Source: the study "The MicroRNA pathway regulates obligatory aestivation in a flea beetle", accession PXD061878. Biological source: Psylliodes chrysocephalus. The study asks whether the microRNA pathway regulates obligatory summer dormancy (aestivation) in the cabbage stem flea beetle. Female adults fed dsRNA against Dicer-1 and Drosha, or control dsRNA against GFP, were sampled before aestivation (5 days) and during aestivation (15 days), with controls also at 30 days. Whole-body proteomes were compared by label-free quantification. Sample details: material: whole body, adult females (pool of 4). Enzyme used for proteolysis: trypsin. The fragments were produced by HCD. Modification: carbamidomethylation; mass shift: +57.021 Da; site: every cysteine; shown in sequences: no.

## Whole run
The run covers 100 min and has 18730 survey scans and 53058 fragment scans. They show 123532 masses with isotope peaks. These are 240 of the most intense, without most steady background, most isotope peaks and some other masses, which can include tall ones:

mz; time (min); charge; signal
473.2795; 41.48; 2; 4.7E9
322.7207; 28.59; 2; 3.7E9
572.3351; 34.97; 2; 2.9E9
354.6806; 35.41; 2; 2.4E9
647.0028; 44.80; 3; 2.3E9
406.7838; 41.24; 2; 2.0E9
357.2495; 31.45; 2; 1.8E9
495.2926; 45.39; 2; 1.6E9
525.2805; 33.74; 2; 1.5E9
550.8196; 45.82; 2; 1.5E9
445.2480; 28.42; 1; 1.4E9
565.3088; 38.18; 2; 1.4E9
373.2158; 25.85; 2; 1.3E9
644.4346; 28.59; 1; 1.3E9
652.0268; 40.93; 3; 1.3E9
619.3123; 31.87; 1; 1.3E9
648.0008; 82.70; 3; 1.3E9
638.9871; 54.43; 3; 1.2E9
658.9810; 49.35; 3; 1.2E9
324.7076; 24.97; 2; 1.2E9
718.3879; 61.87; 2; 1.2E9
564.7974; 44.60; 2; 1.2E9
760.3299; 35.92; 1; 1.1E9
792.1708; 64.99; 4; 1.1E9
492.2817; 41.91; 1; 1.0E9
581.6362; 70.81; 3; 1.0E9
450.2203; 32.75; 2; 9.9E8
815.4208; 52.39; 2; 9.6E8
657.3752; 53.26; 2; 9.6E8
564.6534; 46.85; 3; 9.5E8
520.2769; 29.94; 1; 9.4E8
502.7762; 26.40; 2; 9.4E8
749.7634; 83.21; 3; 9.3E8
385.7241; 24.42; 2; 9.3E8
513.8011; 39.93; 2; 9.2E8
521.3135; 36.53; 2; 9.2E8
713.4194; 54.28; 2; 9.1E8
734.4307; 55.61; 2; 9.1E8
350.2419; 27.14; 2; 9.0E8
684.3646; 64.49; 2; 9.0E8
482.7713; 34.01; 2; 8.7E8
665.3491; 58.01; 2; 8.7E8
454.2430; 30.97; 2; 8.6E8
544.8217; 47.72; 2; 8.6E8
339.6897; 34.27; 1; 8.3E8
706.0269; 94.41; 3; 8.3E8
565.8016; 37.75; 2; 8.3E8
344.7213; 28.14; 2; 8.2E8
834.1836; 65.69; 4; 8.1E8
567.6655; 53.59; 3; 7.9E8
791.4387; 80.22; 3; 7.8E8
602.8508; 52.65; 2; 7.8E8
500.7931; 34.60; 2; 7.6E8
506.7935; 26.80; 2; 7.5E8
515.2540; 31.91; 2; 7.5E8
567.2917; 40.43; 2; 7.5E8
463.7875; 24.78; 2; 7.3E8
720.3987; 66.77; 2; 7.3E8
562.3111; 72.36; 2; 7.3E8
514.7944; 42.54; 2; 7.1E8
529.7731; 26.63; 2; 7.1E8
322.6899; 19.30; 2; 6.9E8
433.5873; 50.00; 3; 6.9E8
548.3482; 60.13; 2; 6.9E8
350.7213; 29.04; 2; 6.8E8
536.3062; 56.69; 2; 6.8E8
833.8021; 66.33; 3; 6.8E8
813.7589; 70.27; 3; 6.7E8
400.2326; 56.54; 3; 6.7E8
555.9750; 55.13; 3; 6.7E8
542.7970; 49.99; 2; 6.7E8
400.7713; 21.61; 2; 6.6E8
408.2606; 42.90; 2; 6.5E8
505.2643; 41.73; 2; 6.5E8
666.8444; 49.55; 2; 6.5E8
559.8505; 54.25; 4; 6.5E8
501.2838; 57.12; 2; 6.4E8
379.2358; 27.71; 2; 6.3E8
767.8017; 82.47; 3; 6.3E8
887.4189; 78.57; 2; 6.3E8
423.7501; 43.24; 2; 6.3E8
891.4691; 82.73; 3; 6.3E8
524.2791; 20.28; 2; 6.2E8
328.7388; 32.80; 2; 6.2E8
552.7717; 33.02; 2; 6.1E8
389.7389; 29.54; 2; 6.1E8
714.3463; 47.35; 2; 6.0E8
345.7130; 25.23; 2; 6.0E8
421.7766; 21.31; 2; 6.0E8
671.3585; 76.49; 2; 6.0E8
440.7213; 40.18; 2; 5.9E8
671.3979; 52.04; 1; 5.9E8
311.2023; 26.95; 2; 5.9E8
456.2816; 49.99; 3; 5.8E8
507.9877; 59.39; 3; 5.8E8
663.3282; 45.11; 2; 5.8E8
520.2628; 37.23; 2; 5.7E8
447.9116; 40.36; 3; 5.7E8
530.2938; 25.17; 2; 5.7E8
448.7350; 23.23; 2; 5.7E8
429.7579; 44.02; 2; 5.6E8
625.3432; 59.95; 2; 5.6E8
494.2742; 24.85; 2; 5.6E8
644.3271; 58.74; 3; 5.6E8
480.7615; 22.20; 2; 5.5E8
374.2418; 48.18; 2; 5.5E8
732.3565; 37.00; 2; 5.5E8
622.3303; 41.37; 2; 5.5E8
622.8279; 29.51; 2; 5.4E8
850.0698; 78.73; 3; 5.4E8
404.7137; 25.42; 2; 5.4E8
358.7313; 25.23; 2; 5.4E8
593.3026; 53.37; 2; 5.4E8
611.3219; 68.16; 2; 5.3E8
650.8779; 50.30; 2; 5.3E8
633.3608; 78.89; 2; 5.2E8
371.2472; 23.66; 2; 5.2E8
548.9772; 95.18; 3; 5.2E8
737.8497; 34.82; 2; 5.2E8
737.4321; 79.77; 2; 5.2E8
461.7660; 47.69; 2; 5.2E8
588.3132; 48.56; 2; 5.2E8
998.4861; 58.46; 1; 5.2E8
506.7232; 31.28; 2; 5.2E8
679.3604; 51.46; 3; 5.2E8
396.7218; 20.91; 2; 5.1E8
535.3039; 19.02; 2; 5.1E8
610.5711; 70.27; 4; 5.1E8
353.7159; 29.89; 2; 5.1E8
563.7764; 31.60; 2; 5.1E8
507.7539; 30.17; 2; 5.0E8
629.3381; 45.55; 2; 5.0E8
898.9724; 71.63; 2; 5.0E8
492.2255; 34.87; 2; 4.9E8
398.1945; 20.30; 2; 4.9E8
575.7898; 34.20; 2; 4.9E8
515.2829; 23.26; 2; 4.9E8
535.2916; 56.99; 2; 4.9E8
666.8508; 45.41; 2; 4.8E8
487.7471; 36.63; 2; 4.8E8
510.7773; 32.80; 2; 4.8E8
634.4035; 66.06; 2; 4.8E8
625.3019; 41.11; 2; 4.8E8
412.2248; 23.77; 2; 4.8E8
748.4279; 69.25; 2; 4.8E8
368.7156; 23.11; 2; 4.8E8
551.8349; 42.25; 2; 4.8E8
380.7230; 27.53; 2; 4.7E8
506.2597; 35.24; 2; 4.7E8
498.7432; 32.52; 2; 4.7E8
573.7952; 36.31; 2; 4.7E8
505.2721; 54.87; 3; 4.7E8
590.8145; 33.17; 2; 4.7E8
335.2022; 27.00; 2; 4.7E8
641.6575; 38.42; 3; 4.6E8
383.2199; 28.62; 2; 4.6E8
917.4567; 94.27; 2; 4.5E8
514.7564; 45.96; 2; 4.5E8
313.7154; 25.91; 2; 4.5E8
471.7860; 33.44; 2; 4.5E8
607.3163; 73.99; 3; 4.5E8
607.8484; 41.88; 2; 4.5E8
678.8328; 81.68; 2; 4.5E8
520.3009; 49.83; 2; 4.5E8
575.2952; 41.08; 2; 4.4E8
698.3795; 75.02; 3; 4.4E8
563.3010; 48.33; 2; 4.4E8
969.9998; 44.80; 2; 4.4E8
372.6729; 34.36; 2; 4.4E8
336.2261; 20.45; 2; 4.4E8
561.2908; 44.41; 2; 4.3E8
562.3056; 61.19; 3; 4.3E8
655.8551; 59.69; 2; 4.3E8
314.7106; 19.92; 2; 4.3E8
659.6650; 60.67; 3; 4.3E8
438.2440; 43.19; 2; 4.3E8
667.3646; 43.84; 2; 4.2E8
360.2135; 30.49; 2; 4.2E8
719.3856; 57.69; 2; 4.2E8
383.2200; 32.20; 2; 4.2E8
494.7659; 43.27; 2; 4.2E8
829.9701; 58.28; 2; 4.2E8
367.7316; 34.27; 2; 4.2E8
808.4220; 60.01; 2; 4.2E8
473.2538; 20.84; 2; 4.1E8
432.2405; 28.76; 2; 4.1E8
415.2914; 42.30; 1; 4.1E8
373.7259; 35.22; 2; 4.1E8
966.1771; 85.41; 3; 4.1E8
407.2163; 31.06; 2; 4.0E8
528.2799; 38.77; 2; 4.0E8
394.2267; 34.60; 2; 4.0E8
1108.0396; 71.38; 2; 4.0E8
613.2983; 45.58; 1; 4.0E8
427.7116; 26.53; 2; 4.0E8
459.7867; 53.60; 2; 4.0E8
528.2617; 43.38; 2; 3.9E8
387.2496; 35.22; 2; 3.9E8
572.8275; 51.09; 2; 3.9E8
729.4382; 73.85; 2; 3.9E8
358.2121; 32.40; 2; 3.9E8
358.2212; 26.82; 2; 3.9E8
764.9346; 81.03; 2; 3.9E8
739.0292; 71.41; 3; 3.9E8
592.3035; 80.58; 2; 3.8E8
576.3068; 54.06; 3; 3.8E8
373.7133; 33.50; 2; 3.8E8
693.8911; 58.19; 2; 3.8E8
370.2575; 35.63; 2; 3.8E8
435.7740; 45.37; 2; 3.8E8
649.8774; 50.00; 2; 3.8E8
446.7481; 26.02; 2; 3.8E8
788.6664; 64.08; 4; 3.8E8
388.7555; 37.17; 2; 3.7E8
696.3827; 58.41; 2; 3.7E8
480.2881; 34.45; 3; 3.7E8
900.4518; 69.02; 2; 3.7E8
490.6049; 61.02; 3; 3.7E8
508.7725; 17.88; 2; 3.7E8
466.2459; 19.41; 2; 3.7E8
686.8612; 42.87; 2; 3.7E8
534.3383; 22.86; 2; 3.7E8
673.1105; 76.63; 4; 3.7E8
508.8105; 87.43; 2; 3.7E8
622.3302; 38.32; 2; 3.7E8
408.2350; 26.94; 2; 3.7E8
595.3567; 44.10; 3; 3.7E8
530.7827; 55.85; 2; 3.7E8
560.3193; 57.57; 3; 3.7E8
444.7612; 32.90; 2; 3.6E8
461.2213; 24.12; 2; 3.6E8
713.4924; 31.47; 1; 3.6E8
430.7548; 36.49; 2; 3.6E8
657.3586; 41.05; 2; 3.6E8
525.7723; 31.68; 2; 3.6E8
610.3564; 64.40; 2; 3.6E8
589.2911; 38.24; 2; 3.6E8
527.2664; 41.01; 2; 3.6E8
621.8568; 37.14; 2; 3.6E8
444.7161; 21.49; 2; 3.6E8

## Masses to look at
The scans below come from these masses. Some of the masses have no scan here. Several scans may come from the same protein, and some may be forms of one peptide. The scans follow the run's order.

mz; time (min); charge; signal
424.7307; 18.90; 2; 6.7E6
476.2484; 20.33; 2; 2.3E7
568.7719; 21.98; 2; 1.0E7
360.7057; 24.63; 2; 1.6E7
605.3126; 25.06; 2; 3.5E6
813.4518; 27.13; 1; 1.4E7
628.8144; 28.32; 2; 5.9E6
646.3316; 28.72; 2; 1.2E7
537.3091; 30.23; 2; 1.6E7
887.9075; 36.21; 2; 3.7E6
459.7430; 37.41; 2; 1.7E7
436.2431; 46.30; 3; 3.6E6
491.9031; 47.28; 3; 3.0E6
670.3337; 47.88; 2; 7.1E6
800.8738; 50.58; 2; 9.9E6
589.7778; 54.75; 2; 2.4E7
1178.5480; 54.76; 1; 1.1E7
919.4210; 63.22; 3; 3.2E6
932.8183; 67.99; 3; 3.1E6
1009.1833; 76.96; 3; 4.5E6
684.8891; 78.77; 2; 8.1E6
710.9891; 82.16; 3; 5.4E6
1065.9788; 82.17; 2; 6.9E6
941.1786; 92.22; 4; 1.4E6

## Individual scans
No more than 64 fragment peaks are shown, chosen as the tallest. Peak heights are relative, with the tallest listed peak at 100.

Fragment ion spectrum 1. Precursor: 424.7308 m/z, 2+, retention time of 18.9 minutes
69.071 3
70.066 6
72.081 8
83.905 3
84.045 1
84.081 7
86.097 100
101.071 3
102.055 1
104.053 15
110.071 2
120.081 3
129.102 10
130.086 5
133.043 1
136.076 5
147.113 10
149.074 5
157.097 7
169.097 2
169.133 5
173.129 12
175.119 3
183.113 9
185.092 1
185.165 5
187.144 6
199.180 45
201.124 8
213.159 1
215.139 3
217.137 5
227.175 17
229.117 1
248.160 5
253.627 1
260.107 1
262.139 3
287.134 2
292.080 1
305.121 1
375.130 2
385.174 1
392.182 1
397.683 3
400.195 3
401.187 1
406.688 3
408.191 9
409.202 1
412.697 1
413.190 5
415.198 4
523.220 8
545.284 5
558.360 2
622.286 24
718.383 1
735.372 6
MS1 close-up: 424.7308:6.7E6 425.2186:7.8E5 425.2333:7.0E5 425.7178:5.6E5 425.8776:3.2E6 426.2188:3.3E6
Fragment assignments: V immonium 72.081, E-H2O immonium 84.045, K-NH3 immonium 84.081, L/I immonium 86.097, E immonium 102.055, y1-H2O 129.102, y1-NH3 130.086, C(cam) immonium 133.043, y1 147.113, int. LV-CO 185.165, a2 199.180, int. VE-CO 201.124, int. LV 213.159, b2 227.175, int. VE 229.117, y4 523.220, y5 622.286, y6 735.372
Proposed peptides:
* ILVECSK | 60%
* something else | 40%

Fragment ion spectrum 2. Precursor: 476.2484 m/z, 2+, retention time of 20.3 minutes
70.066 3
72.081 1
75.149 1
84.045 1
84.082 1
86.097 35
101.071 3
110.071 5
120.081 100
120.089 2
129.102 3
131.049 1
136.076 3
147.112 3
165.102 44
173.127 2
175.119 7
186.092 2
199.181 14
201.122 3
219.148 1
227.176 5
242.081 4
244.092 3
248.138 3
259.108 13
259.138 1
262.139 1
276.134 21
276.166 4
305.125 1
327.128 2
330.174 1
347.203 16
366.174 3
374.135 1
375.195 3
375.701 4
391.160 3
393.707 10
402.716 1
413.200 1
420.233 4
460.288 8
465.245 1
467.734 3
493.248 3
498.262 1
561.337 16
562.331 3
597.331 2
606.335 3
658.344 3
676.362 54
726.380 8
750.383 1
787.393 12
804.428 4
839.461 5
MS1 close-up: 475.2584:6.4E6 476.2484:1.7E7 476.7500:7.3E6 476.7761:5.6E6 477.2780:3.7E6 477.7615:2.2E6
Fragment assignments: Q-NH3 immonium 84.045, L/I immonium 86.097, Q immonium 101.071, F immonium 120.081, y1 175.119, int. QD 244.092, a2 248.138, b2-NH3 259.108, y2-NH3 259.138, b2 276.134, y2 276.166, y3-NH3 330.174, y3 347.203, b3-NH3 374.135, b3 391.160, y7-H2O++ 393.707, y7++ 402.716, y4 460.288, p-NH3++ 467.734, y5 561.337, y6-H2O 658.344, y6 676.362, y7-NH3 787.393, y7 804.428
Proposed peptides:
* FQDTIATR | 99%

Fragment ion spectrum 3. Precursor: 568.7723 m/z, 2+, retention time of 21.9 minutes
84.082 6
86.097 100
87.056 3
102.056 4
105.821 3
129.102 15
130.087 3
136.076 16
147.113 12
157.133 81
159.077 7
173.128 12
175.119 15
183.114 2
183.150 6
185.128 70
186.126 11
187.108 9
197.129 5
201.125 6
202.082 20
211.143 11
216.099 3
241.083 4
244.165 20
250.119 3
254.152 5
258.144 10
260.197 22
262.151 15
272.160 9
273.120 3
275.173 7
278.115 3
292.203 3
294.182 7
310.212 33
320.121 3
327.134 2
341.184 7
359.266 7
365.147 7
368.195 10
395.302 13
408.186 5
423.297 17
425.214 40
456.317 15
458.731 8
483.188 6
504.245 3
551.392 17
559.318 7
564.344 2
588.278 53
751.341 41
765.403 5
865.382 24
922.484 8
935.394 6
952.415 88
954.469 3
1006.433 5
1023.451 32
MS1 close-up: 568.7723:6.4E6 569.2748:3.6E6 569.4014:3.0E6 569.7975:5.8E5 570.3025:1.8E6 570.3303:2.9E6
Fragment assignments: L/I immonium 86.097, N immonium 87.056, Y immonium 136.076, a2 157.133, int. AS 159.077, y1 175.119, b2 185.128, int. SN 202.082, a3 244.165, int. NY-CO 250.119, b3-H2O 254.152, y2 262.151, b3 272.160, int. ASN 273.120, int. NY 278.115, int. YY 327.134, int. SNY 365.147, b4-H2O 368.195, y3-NH3 408.186, y3 425.214, y4 588.278, y5 751.341, y6 865.382, y7-NH3 935.394, y7 952.415, y8-NH3 1006.433, y8 1023.451
Proposed peptides:
* LASNYYYSR | 99%

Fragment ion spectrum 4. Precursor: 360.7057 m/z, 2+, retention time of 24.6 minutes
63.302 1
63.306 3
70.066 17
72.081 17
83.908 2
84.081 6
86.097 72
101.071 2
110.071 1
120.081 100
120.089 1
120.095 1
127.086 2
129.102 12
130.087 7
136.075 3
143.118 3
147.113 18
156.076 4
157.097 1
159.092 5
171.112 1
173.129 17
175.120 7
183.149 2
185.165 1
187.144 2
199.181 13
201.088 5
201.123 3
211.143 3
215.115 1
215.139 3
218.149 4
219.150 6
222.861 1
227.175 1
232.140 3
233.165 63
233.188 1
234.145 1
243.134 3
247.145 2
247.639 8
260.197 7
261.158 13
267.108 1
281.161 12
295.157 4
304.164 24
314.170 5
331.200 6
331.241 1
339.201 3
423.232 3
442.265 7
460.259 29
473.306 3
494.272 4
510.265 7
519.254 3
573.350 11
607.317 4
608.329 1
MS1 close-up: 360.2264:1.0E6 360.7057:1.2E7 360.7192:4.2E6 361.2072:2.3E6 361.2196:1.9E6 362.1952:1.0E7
Fragment assignments: none
Proposed peptides: no peptide assigned

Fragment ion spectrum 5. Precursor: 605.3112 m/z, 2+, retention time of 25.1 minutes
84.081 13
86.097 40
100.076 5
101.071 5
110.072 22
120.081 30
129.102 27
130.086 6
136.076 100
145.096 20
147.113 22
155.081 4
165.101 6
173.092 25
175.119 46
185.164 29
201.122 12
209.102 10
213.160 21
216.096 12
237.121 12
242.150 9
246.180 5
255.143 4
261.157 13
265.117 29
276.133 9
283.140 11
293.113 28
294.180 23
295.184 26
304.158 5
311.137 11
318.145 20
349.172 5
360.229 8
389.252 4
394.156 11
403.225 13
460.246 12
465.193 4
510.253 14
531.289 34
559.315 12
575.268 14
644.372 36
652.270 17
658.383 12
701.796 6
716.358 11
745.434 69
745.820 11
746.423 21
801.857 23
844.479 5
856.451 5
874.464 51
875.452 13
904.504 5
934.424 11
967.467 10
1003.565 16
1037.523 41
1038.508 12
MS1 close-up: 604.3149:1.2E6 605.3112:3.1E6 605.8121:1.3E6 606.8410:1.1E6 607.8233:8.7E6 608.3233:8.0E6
Fragment assignments: L/I immonium 86.097, Q immonium 101.071, Y immonium 136.076, a2 145.096, b2-H2O 155.081, b2 173.092, y1 175.119, int. TY-CO 237.121, int. IQ 242.150, int. TY 265.117, int. YE 293.113, y2 304.158, b3-H2O 318.145, y3 403.225, b4 465.193, y8-H2O++ 510.253, y4 531.289, y5 644.372, y7-H2O 856.451, y7 874.464, y8 1037.523
Proposed peptides:
* ATYETIQVER | 99%

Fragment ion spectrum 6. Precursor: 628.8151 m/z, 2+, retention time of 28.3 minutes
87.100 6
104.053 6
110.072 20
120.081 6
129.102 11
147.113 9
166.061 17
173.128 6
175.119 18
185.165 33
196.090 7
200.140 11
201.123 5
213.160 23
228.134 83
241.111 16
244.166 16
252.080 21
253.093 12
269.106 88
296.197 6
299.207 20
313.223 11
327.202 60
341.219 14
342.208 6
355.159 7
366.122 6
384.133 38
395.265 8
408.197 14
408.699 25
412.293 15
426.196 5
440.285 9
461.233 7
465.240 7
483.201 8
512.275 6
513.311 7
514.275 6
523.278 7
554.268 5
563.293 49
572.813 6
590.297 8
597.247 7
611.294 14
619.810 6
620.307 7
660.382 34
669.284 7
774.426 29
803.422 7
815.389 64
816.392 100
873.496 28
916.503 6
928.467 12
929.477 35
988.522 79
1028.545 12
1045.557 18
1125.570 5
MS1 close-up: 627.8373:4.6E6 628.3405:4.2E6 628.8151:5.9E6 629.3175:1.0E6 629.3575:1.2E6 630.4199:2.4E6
Fragment assignments: M immonium 104.053, H immonium 110.072, F immonium 120.081, y1 175.119, a2 241.111, b2 269.106, b3-H2O 366.122, b3 384.133, int. DVNP 426.196, b4 483.201, y9++ 563.293, b5 597.247, p-H2O++ 619.810, p-H2O++ M+1 620.307, y5 660.382, y6 774.426, y7 873.496, y8 988.522, y9 1125.570
Proposed peptides:
* MHDVNPFLQR | 99%
Further peaks fit a co-eluting peptide: GGIVLPEQAQDK (2+, m/z 627.84): y1 147.113, b3 228.134, b4 327.202, b5 440.285, y4 461.233, y7 815.389, y8 928.467

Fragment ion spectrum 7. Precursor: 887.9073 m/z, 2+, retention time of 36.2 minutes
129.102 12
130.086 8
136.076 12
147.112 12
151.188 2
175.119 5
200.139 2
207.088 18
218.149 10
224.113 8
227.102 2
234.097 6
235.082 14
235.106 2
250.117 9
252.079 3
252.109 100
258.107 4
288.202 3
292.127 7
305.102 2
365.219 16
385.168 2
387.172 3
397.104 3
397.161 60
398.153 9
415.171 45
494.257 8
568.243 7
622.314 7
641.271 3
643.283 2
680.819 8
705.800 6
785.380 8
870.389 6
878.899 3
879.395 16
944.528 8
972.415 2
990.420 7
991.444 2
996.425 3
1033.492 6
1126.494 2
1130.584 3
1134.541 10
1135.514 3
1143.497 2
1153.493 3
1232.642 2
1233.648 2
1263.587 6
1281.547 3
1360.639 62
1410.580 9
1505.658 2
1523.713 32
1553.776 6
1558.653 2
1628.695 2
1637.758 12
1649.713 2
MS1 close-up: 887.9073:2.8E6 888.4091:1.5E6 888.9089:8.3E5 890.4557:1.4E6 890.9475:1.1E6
Fragment assignments: y1-H2O 129.102, y1-NH3 130.086, Y immonium 136.076, y1 147.112, y2-H2O 200.139, y2 218.149, a2 224.113, int. PE 227.102, b2-H2O 234.097, b2-NH3 235.082, b2 252.109, int. QE 258.107, int. YQ 292.127, y3 365.219, a3 387.172, b3-H2O 397.161, b3 415.171, y4 494.257, b9-H2O++ 568.243, y5 622.314, b5 641.271, y11++ 680.819, b11++ 705.800, y6 785.380, p-H2O++ 878.899, p-NH3++ 879.395, b8-H2O 972.415, b8 990.420, y8 1033.492, y9 1134.541, b9 1153.493, y10 1263.587, b10 1281.547, y11 1360.639, b11 1410.580, y12 1523.713, b13 1628.695, y13 1637.758
Proposed peptides:
* HNYPETFTYQEFAK | 99%

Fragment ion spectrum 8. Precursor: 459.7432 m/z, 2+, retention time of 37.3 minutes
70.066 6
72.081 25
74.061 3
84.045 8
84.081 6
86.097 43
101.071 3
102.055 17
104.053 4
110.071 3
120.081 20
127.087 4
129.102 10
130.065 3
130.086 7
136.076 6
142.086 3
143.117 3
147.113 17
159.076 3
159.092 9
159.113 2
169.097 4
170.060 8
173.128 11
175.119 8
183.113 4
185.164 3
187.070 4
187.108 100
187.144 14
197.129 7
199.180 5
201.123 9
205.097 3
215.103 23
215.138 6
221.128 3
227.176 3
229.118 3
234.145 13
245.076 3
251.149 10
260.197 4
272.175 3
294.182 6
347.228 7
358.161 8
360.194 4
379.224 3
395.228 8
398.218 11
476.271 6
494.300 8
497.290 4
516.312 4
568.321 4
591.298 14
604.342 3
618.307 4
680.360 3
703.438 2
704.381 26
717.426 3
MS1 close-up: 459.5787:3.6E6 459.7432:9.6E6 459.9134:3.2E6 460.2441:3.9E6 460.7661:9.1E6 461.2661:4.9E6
Fragment assignments: V immonium 72.081, E-H2O immonium 84.045, K-NH3 immonium 84.081, L/I immonium 86.097, E immonium 102.055, y1-H2O 129.102, y1-NH3 130.086, y1 147.113, int. LS-CO 173.128, int. LS-H2O 183.113, a2 187.108, int. LS 201.123, b2 215.103, int. ID 229.118, y2 234.145, int. DE 245.076, y3 347.228, int. IDE 358.161, y4 476.271, y5 591.298, y6 704.381
Proposed peptides:
* DVIDELSK | 99%
Further peaks fit a co-eluting peptide: IHFVAEGEVTFK (3+, m/z 459.58): b2 251.149, y2 294.182, y3 395.228, b3 398.218, y4 494.300, b4 497.290, b5 568.321, y6 680.360

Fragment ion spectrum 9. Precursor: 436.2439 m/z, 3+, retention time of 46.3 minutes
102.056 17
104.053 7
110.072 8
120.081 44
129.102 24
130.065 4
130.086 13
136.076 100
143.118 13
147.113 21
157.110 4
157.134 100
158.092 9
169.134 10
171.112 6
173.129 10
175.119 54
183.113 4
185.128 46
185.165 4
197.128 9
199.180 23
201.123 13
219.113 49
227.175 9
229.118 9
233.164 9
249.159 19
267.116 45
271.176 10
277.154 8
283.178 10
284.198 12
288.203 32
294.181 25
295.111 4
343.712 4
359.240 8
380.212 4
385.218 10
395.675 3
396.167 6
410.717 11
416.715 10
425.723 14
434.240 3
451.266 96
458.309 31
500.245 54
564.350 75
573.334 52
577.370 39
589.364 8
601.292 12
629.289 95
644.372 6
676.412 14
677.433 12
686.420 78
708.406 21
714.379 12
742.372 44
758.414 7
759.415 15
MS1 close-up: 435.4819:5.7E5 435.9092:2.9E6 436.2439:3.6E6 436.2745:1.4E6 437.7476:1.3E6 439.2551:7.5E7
Fragment assignments: E immonium 102.056, Y immonium 136.076, y1-NH3 158.092, y1 175.119, y2-NH3 271.176, y2 288.203, b3 385.218, y3-NH3 434.240, y3 451.266, b4 500.245, y4 564.350, a5 601.292, b5 629.289, y5 677.433, a6 714.379, b6 742.372
Proposed peptides:
* RLDDELLYLR isolated at M+1 | 99%

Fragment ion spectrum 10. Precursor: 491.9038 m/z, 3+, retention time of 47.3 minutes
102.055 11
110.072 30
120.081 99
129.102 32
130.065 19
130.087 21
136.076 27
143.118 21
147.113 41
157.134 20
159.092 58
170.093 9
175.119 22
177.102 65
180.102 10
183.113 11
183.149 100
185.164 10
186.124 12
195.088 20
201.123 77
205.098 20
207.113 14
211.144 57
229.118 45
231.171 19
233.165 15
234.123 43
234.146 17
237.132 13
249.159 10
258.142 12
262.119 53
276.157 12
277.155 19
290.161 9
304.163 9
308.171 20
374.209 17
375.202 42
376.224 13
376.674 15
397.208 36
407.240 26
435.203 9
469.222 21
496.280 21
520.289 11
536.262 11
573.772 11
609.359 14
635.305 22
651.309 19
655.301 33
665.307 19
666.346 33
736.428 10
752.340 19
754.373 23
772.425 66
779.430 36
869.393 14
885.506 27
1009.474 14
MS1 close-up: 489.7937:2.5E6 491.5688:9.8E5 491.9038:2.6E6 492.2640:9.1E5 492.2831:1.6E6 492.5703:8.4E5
Fragment assignments: E immonium 102.055, H immonium 110.072, y1-H2O 129.102, y1-NH3 130.087, y1 147.113, W immonium 159.092, b2 195.088, y2-H2O 258.142, y2 276.157, b3-H2O 290.161, b3 308.171, b4 407.240, y5 635.305, b6 651.309
Proposed peptides:
* HGLVEDWDLMEK isolated at M+2 | 99%

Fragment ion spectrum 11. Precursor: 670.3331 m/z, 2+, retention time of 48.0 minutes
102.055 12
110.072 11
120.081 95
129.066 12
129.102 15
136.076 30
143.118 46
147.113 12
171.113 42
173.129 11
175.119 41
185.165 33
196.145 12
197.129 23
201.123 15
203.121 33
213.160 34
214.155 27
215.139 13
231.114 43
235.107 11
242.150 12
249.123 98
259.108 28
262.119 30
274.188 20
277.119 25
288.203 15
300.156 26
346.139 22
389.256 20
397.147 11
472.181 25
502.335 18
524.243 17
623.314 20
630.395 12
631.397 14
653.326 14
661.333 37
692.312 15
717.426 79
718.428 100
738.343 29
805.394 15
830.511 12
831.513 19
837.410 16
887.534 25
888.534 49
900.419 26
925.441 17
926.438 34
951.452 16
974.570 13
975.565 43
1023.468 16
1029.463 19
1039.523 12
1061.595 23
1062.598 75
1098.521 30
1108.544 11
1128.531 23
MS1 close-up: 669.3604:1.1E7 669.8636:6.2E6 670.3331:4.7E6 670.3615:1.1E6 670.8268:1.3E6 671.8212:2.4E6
Fragment assignments: E immonium 102.055, F immonium 120.081, Y immonium 136.076, y1 175.119, a2 214.155, b2 242.150, y4 524.243, y5 623.314, p-H2O++ 661.333, y6 738.343, y7 837.410, y8 951.452, y9 1098.521
Proposed peptides:
* QLFNVDVGYER | 99%

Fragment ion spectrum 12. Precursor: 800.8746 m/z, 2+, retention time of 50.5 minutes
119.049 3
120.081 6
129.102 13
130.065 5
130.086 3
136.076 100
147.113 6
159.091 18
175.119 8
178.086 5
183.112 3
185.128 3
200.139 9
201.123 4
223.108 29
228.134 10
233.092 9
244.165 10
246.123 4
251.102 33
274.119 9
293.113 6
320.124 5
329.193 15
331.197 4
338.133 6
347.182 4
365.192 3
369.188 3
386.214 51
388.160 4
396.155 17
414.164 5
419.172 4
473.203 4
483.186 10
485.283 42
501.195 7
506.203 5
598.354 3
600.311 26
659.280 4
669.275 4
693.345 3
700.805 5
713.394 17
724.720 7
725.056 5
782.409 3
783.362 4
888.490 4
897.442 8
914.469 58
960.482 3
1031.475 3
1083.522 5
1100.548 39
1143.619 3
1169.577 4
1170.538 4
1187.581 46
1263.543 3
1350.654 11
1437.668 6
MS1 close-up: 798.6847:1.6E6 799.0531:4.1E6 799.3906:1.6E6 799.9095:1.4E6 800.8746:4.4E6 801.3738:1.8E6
Fragment assignments: Y immonium 136.076, W immonium 159.091, y1 175.119, int. SL-H2O 183.112, int. SL 201.123, a2 223.108, b2-H2O 233.092, int. SW-CO 246.123, b2 251.102, int. SW 274.119, int. SYS-H2O 320.124, y3 329.193, int. SYS 338.133, y4-NH3 369.188, y4 386.214, int. SWN 388.160, b3-H2O 396.155, b3 414.164, a4 473.203, b4-H2O 483.186, y5 485.283, b4 501.195, y6 600.311, y7 713.394, y8-H2O 782.409, y9-NH3 897.442, y9 914.469, y10-NH3 1083.522, y10 1100.548, y11-H2O 1169.577, y11 1187.581, y12 1350.654, y13 1437.668
Proposed peptides:
* YSYSWNSLDVGPGR | 99%

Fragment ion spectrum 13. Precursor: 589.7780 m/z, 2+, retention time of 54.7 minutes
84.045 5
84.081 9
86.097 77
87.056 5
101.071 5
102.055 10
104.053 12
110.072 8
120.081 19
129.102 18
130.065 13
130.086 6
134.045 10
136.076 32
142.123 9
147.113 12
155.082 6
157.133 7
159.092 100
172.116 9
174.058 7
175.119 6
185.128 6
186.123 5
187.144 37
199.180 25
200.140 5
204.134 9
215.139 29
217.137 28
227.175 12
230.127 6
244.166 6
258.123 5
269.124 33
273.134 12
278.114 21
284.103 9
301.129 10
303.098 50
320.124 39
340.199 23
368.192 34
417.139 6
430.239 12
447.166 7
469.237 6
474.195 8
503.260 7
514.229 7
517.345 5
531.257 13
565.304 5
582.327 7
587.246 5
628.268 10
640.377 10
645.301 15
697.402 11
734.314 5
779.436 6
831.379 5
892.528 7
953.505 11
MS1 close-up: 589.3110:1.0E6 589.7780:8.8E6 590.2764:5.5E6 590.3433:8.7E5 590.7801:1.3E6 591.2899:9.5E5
Fragment assignments: L/I immonium 86.097, N immonium 87.056, y1 134.045, Y immonium 136.076, W immonium 159.092, a2 187.144, b2 215.139, int. PGN 269.124, y2 320.124, int. PGNV 368.192, y3-NH3 417.139, int. PGNVY 531.257, b6-NH3 565.304, b6 582.327, int. PGNVYN 645.301
Proposed peptides:
* ITPGNVYNWD | 90%

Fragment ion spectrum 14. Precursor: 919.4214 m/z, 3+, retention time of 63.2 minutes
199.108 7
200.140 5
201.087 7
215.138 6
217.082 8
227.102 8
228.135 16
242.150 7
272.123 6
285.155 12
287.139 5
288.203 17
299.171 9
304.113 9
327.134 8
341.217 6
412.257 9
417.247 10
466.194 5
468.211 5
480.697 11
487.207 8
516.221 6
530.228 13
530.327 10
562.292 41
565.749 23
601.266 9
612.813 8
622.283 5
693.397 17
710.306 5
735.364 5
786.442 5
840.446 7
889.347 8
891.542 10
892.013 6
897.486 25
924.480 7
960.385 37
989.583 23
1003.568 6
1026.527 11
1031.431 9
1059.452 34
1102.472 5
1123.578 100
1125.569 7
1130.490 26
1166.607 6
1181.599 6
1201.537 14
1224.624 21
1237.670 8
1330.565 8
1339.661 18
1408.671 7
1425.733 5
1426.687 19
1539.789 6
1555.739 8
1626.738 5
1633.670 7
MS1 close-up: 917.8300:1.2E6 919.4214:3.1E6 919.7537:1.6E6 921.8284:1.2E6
Fragment assignments: int. TP 199.108, int. EA 201.087, int. SE 217.082, int. PE 227.102, int. AVA 242.150, int. AAE 272.123, y2 288.203, int. SDT 304.113, y3 417.247, b8++ 480.697, b3 487.207, b9++ 530.228, y4 530.327, y9++ 562.292, b10++ 565.749, b11++ 601.266, y10++ 612.813, y5 693.397, y6 840.446, b7 889.347, y7 897.486, b8 960.385, y8 1026.527, b9 1059.452, y9 1123.578, b10 1130.490, b11 1201.537, y10 1224.624, b12 1330.565, y11 1339.661, y12-H2O 1408.671, y12 1426.687, y13 1555.739, y14 1626.738, b15 1633.670
Proposed peptides:
* YWHADSEAVAAESDTPEGFYLELR | 99%

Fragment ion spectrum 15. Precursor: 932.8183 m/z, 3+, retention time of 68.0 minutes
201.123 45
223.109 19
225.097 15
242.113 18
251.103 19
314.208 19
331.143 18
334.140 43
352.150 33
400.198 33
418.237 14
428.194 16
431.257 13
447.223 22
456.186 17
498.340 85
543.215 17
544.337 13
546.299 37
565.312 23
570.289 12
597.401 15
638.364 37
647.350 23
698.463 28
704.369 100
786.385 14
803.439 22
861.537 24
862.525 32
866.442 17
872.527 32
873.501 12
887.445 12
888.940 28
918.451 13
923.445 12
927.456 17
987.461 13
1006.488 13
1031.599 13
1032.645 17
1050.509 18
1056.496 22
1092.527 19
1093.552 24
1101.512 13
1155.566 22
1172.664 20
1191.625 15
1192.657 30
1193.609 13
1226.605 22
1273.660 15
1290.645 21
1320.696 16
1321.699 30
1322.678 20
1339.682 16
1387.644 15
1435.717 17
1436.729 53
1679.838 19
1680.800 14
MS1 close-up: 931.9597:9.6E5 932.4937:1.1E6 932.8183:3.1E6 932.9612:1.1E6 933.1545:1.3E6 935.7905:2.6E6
Fragment assignments: b2 225.097, b5 565.312, y6 638.364, y9 927.456, y10 1056.496, y11 1155.566, y12 1226.605, y13 1339.682
Proposed peptides:
* SHINIPEFYVGSILAVESSDPHSLGK | 90%

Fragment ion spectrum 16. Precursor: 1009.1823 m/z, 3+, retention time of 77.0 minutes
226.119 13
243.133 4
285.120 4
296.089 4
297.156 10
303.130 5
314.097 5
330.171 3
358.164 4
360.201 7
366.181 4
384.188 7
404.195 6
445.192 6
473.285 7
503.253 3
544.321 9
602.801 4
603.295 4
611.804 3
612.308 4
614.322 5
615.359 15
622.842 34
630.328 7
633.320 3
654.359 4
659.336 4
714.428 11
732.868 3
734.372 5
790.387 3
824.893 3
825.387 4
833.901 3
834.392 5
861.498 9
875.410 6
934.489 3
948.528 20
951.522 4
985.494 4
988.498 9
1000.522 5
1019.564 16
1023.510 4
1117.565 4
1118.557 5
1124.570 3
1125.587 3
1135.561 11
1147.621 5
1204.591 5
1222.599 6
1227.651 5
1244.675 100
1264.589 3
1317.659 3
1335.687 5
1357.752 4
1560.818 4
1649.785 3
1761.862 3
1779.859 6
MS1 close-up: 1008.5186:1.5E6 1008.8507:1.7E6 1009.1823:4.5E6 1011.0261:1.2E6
Fragment assignments: int. PQ 226.119, int. EL 243.133, b3-H2O 285.120, int. PQA 297.156, b3 303.130, int. DEL 358.164, y3 360.201, b4-H2O 384.188, int. SLED 445.192, y4 473.285, b5 503.253, y5 544.321, b11-H2O++ 602.801, b11-NH3++ 603.295, b11++ 611.804, b11++ M+1 612.308, b6-NH3 614.322, y6 615.359, y12++ 622.842, int. PQASFV 630.328, b12-H2O++ 659.336, y7 714.428, b13++ 732.868, b14++ 790.387, b15-H2O++ 824.893, b15-NH3++ 825.387, b15++ 833.901, y8 861.498, b8 875.410, y9 948.528, b9 988.498, y10 1019.564, b10-H2O 1117.565, b10 1135.561, y11 1147.621, b11-H2O 1204.591, b11 1222.599, y12-NH3 1227.651, y12 1244.675, b12-H2O 1317.659, b12 1335.687, y13 1357.752, b16-H2O 1761.862, b16 1779.859
Proposed peptides:
* SNTVTKDELFSLEDSLPQASFVAALNAR isolated at M+2 | 99%

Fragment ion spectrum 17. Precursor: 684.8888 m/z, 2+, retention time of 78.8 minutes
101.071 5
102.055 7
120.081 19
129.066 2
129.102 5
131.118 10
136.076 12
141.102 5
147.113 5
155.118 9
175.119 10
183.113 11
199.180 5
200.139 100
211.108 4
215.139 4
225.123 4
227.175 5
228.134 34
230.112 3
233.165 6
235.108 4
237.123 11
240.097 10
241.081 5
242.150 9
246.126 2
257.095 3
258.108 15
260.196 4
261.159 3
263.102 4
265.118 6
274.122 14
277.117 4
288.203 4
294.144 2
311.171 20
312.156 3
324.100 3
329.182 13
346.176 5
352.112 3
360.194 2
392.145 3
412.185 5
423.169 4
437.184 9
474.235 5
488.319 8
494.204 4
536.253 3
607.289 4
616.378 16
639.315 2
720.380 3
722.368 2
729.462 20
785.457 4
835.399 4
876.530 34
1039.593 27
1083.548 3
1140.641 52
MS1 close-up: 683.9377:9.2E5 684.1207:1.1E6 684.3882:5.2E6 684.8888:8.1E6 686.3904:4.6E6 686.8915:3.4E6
Fragment assignments: Q immonium 101.071, F immonium 120.081, Y immonium 136.076, y1 175.119, int. LL-CO 199.180, a2 200.139, b2-NH3 211.108, int. IT 215.139, int. LL 227.175, b2 228.134, int. FI-CO 233.165, int. TY-CO 237.123, int. IQ 242.150, int. FI 261.159, int. TY 265.118, y2 288.203, b3-H2O 311.171, b3-NH3 312.156, b3 329.182, int. TYF 412.185, b4-H2O 474.235, y4 488.319, y5 616.378, b5 639.315, y6 729.462, y7 876.530, y8 1039.593, y9 1140.641
Proposed peptides:
* NITYFIQSLLR isolated at M+1 | 99%

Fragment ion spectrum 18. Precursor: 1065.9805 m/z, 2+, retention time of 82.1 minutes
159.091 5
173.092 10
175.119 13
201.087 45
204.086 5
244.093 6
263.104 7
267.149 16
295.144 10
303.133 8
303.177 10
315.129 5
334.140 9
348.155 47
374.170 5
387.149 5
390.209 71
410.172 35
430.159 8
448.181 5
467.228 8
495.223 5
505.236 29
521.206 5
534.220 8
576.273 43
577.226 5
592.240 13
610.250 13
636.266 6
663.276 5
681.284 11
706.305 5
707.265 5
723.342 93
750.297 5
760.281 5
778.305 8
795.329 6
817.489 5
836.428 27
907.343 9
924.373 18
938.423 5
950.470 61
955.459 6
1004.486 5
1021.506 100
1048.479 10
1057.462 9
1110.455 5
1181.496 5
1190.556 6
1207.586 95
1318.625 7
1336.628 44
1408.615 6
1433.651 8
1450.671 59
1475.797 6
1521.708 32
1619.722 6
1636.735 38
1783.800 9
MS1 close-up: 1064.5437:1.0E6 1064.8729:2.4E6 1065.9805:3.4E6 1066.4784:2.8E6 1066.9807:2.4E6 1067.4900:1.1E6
Fragment assignments: W immonium 159.091, a2 173.092, y1 175.119, b2 201.087, int. NE 244.093, int. FD 263.104, int. FF-CO 267.149, int. FF 295.144, y3 303.177, int. ANE 315.129, int. FDA 334.140, b3 348.155, y4 390.209, int. FFD 410.172, int. DANE 430.159, int. FDAN 448.181, y9-NH3++ 467.228, b4 495.223, y5 505.236, y6 576.273, b5-H2O 592.240, b5 610.250, b6-H2O 663.276, b6 681.284, y7 723.342, b7-NH3 778.305, b7 795.329, y8 836.428, b8-NH3 907.343, b8 924.373, y9 950.470, y10-NH3 1004.486, y10 1021.506, p-NH3++ 1057.462, b9 1110.455, b10 1181.496, y11-NH3 1190.556, y11 1207.586, y12-H2O 1318.625, y12 1336.628, b12 1408.615, y13-NH3 1433.651, y13 1450.671, y14 1521.708, y15-NH3 1619.722, y15 1636.735, y16 1783.800
Proposed peptides:
* AEFFDANEWANIFADSGAR | 99%

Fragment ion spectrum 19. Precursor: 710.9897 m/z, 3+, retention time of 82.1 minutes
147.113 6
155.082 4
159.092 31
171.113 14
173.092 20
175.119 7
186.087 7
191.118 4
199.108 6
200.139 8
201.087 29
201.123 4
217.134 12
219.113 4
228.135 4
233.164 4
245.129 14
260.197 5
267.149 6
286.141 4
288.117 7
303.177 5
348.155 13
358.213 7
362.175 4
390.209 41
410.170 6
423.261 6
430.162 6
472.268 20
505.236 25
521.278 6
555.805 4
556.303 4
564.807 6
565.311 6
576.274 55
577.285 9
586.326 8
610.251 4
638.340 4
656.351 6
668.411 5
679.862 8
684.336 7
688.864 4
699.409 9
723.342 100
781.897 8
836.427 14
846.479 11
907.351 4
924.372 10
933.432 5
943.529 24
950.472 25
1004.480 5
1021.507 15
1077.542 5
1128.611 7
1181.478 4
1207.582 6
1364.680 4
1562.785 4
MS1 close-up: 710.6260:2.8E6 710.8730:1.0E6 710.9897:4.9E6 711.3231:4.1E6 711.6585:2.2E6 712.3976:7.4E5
The same neutral mass as scan 18, at another charge and at about the same time. Recurring here: scan 18's y4, y5, y6, y7, y8, y9, y10 and y11.
Fragment assignments: W immonium 159.092, a2 173.092, y1 175.119, int. AN 186.087, int. FA-CO 191.118, int. NI-CO 200.139, b2 201.087, int. FA 219.113, int. NI 228.135, y3 303.177, b3 348.155, y7++ 362.175, y4 390.209, int. FFD 410.170, y5 505.236, y6 576.274, b5 610.251, y7 723.342, y8 836.427, b8-NH3 907.351, b8 924.372, y9 950.472, y10-NH3 1004.480, y10 1021.507, y11 1207.582
Proposed peptides:
* AEFFDANEWANIFADSGAR | 99%

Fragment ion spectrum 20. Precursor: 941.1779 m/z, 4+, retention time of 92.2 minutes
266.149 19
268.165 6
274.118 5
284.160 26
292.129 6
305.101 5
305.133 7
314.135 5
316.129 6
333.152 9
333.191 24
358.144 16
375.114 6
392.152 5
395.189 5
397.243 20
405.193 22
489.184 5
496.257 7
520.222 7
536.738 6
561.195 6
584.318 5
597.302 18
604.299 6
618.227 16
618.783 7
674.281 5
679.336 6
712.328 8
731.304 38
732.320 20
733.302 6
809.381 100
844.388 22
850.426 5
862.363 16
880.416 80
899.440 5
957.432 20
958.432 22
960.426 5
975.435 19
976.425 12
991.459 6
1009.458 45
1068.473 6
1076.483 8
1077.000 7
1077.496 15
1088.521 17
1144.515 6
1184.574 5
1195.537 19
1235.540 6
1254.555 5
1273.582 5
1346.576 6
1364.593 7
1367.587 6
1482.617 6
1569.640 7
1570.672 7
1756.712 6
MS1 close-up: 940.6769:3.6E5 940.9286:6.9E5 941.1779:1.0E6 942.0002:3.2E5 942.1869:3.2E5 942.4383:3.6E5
Fragment assignments: int. PSV-H2O 266.149, int. WS 274.118, int. PSV 284.160, int. YQ 292.129, int. PDT 314.135, int. WE 316.129, y2 333.191, int. PEM 358.144, int. SDGD 375.114, int. NNY 392.152, int. PSVL 397.243, y6++ 405.193, int. PEMM 489.184, y3 496.257, y4 597.302, int. PEMME 618.227, y5 712.328, int. PEMMEL 731.304, b6 733.302, y6 809.381, y7 880.416, b8-H2O 957.432, b8-H2O M+1 958.432, b8 975.435, y8-H2O 991.459, y8 1009.458, y18++ 1076.483, b9 1088.521, y9 1195.537, y11 1367.587, y12 1482.617, y13 1569.640
Proposed peptides:
* MIPEMMELINNYQPSVLWSDGDWEAPDTYWK isolated at M+3 | 80%
* MIPEMMELINN[Deamidated]YQPSVLWSDGDWEAPDTYWK isolated at M+2 | 10%
* MIPEMMELIN[Deamidated]NYQPSVLWSDGDWEAPDTYWK isolated at M+2 | 5%
The extra dalton could be deamidation or an isotope peak.

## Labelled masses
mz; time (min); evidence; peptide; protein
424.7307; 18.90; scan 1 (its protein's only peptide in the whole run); ILVECSK (uncertain); Uncharacterized protein (A0A9P0GJS4), if the peptide is right (rests on one peptide)
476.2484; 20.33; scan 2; FQDTIATR; NADH dehydrogenase [ubiquinone] 1 alpha subcomplex subunit 7 (A0A9P0CS29)
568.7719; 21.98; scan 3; LASNYYYSR; NADH dehydrogenase [ubiquinone] 1 alpha subcomplex subunit 7 (A0A9P0CS29)
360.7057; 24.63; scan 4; unknown; -
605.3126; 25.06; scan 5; ATYETIQVER; Fascin-like domain-containing protein (A0A9P0CY89)
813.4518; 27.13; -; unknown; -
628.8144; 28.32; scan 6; MHDVNPFLQR; NADH dehydrogenase [ubiquinone] 1 alpha subcomplex subunit 7 (A0A9P0CS29)
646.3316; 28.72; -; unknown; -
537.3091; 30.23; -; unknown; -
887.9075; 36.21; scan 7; HNYPETFTYQEFAK; Putative alpha-L-fucosidase (A0A9P0CKU7)
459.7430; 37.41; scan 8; DVIDELSK; Putative alpha-L-fucosidase (A0A9P0CKU7)
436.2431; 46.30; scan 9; RLDDELLYLR isolated at M+1; Large ribosomal subunit protein bL19m (A0A9P0D103)
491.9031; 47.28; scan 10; HGLVEDWDLMEK isolated at M+2; Actin-related protein 3 (A0A9P0CMN3)
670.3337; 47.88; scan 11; QLFNVDVGYER; Actin-related protein 3 (A0A9P0CMN3)
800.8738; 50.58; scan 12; YSYSWNSLDVGPGR; Putative alpha-L-fucosidase (A0A9P0CKU7)
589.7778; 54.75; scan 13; ITPGNVYNWD; NADH dehydrogenase [ubiquinone] 1 alpha subcomplex subunit 7 (A0A9P0CS29)
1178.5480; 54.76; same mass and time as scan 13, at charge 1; ITPGNVYNWD; NADH dehydrogenase [ubiquinone] 1 alpha subcomplex subunit 7 (A0A9P0CS29)
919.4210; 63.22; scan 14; YWHADSEAVAAESDTPEGFYLELR; Fascin-like domain-containing protein (A0A9P0CY89)
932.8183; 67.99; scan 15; SHINIPEFYVGSILAVESSDPHSLGK; Large ribosomal subunit protein bL19m (A0A9P0D103)
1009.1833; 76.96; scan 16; SNTVTKDELFSLEDSLPQASFVAALNAR isolated at M+2; Fascin-like domain-containing protein (A0A9P0CY89)
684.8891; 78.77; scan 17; NITYFIQSLLR isolated at M+1; Actin-related protein 3 (A0A9P0CMN3)
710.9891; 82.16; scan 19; AEFFDANEWANIFADSGAR; Putative alpha-L-fucosidase (A0A9P0CKU7)
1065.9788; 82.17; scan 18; AEFFDANEWANIFADSGAR; Putative alpha-L-fucosidase (A0A9P0CKU7)
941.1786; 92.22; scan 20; MIPEMMELINNYQPSVLWSDGDWEAPDTYWK isolated at M+3 (uncertain); Putative alpha-L-fucosidase (A0A9P0CKU7)

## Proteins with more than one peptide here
- Scans 2, 3, 6 and 13: 4 peptides of NADH dehydrogenase [ubiquinone] 1 alpha subcomplex subunit 7 (PSYICH_LOCUS5800, A0A9P0CS29). These scans cover residues 9-18, 34-41, 56-64 and 95-104 of its 104 residues.
- Scans 5, 14 and 16: 3 peptides of Fascin-like domain-containing protein (PSYICH_LOCUS8460, A0A9P0CY89). These scans cover residues 264-291, 431-440 and 455-478 of its 516 residues.
- Scans 7, 8, 12, 18, 19 and 20: 5 peptides of Putative alpha-L-fucosidase (PSYICH_LOCUS1157, A0A9P0CKU7). These scans cover residues 78-91, 95-113, 132-153 and 194-224 of its 450 residues.
- Scans 9 and 15: 2 peptides of Large ribosomal subunit protein bL19m (PSYICH_LOCUS13942, A0A9P0D103). These scans cover residues 75-100 and 153-162 of its 283 residues.
- Scans 10, 11 and 17: 3 peptides of Actin-related protein 3 (PSYICH_LOCUS3350, A0A9P0CMN3). These scans cover residues 79-90, 198-208 and 264-274 of its 417 residues.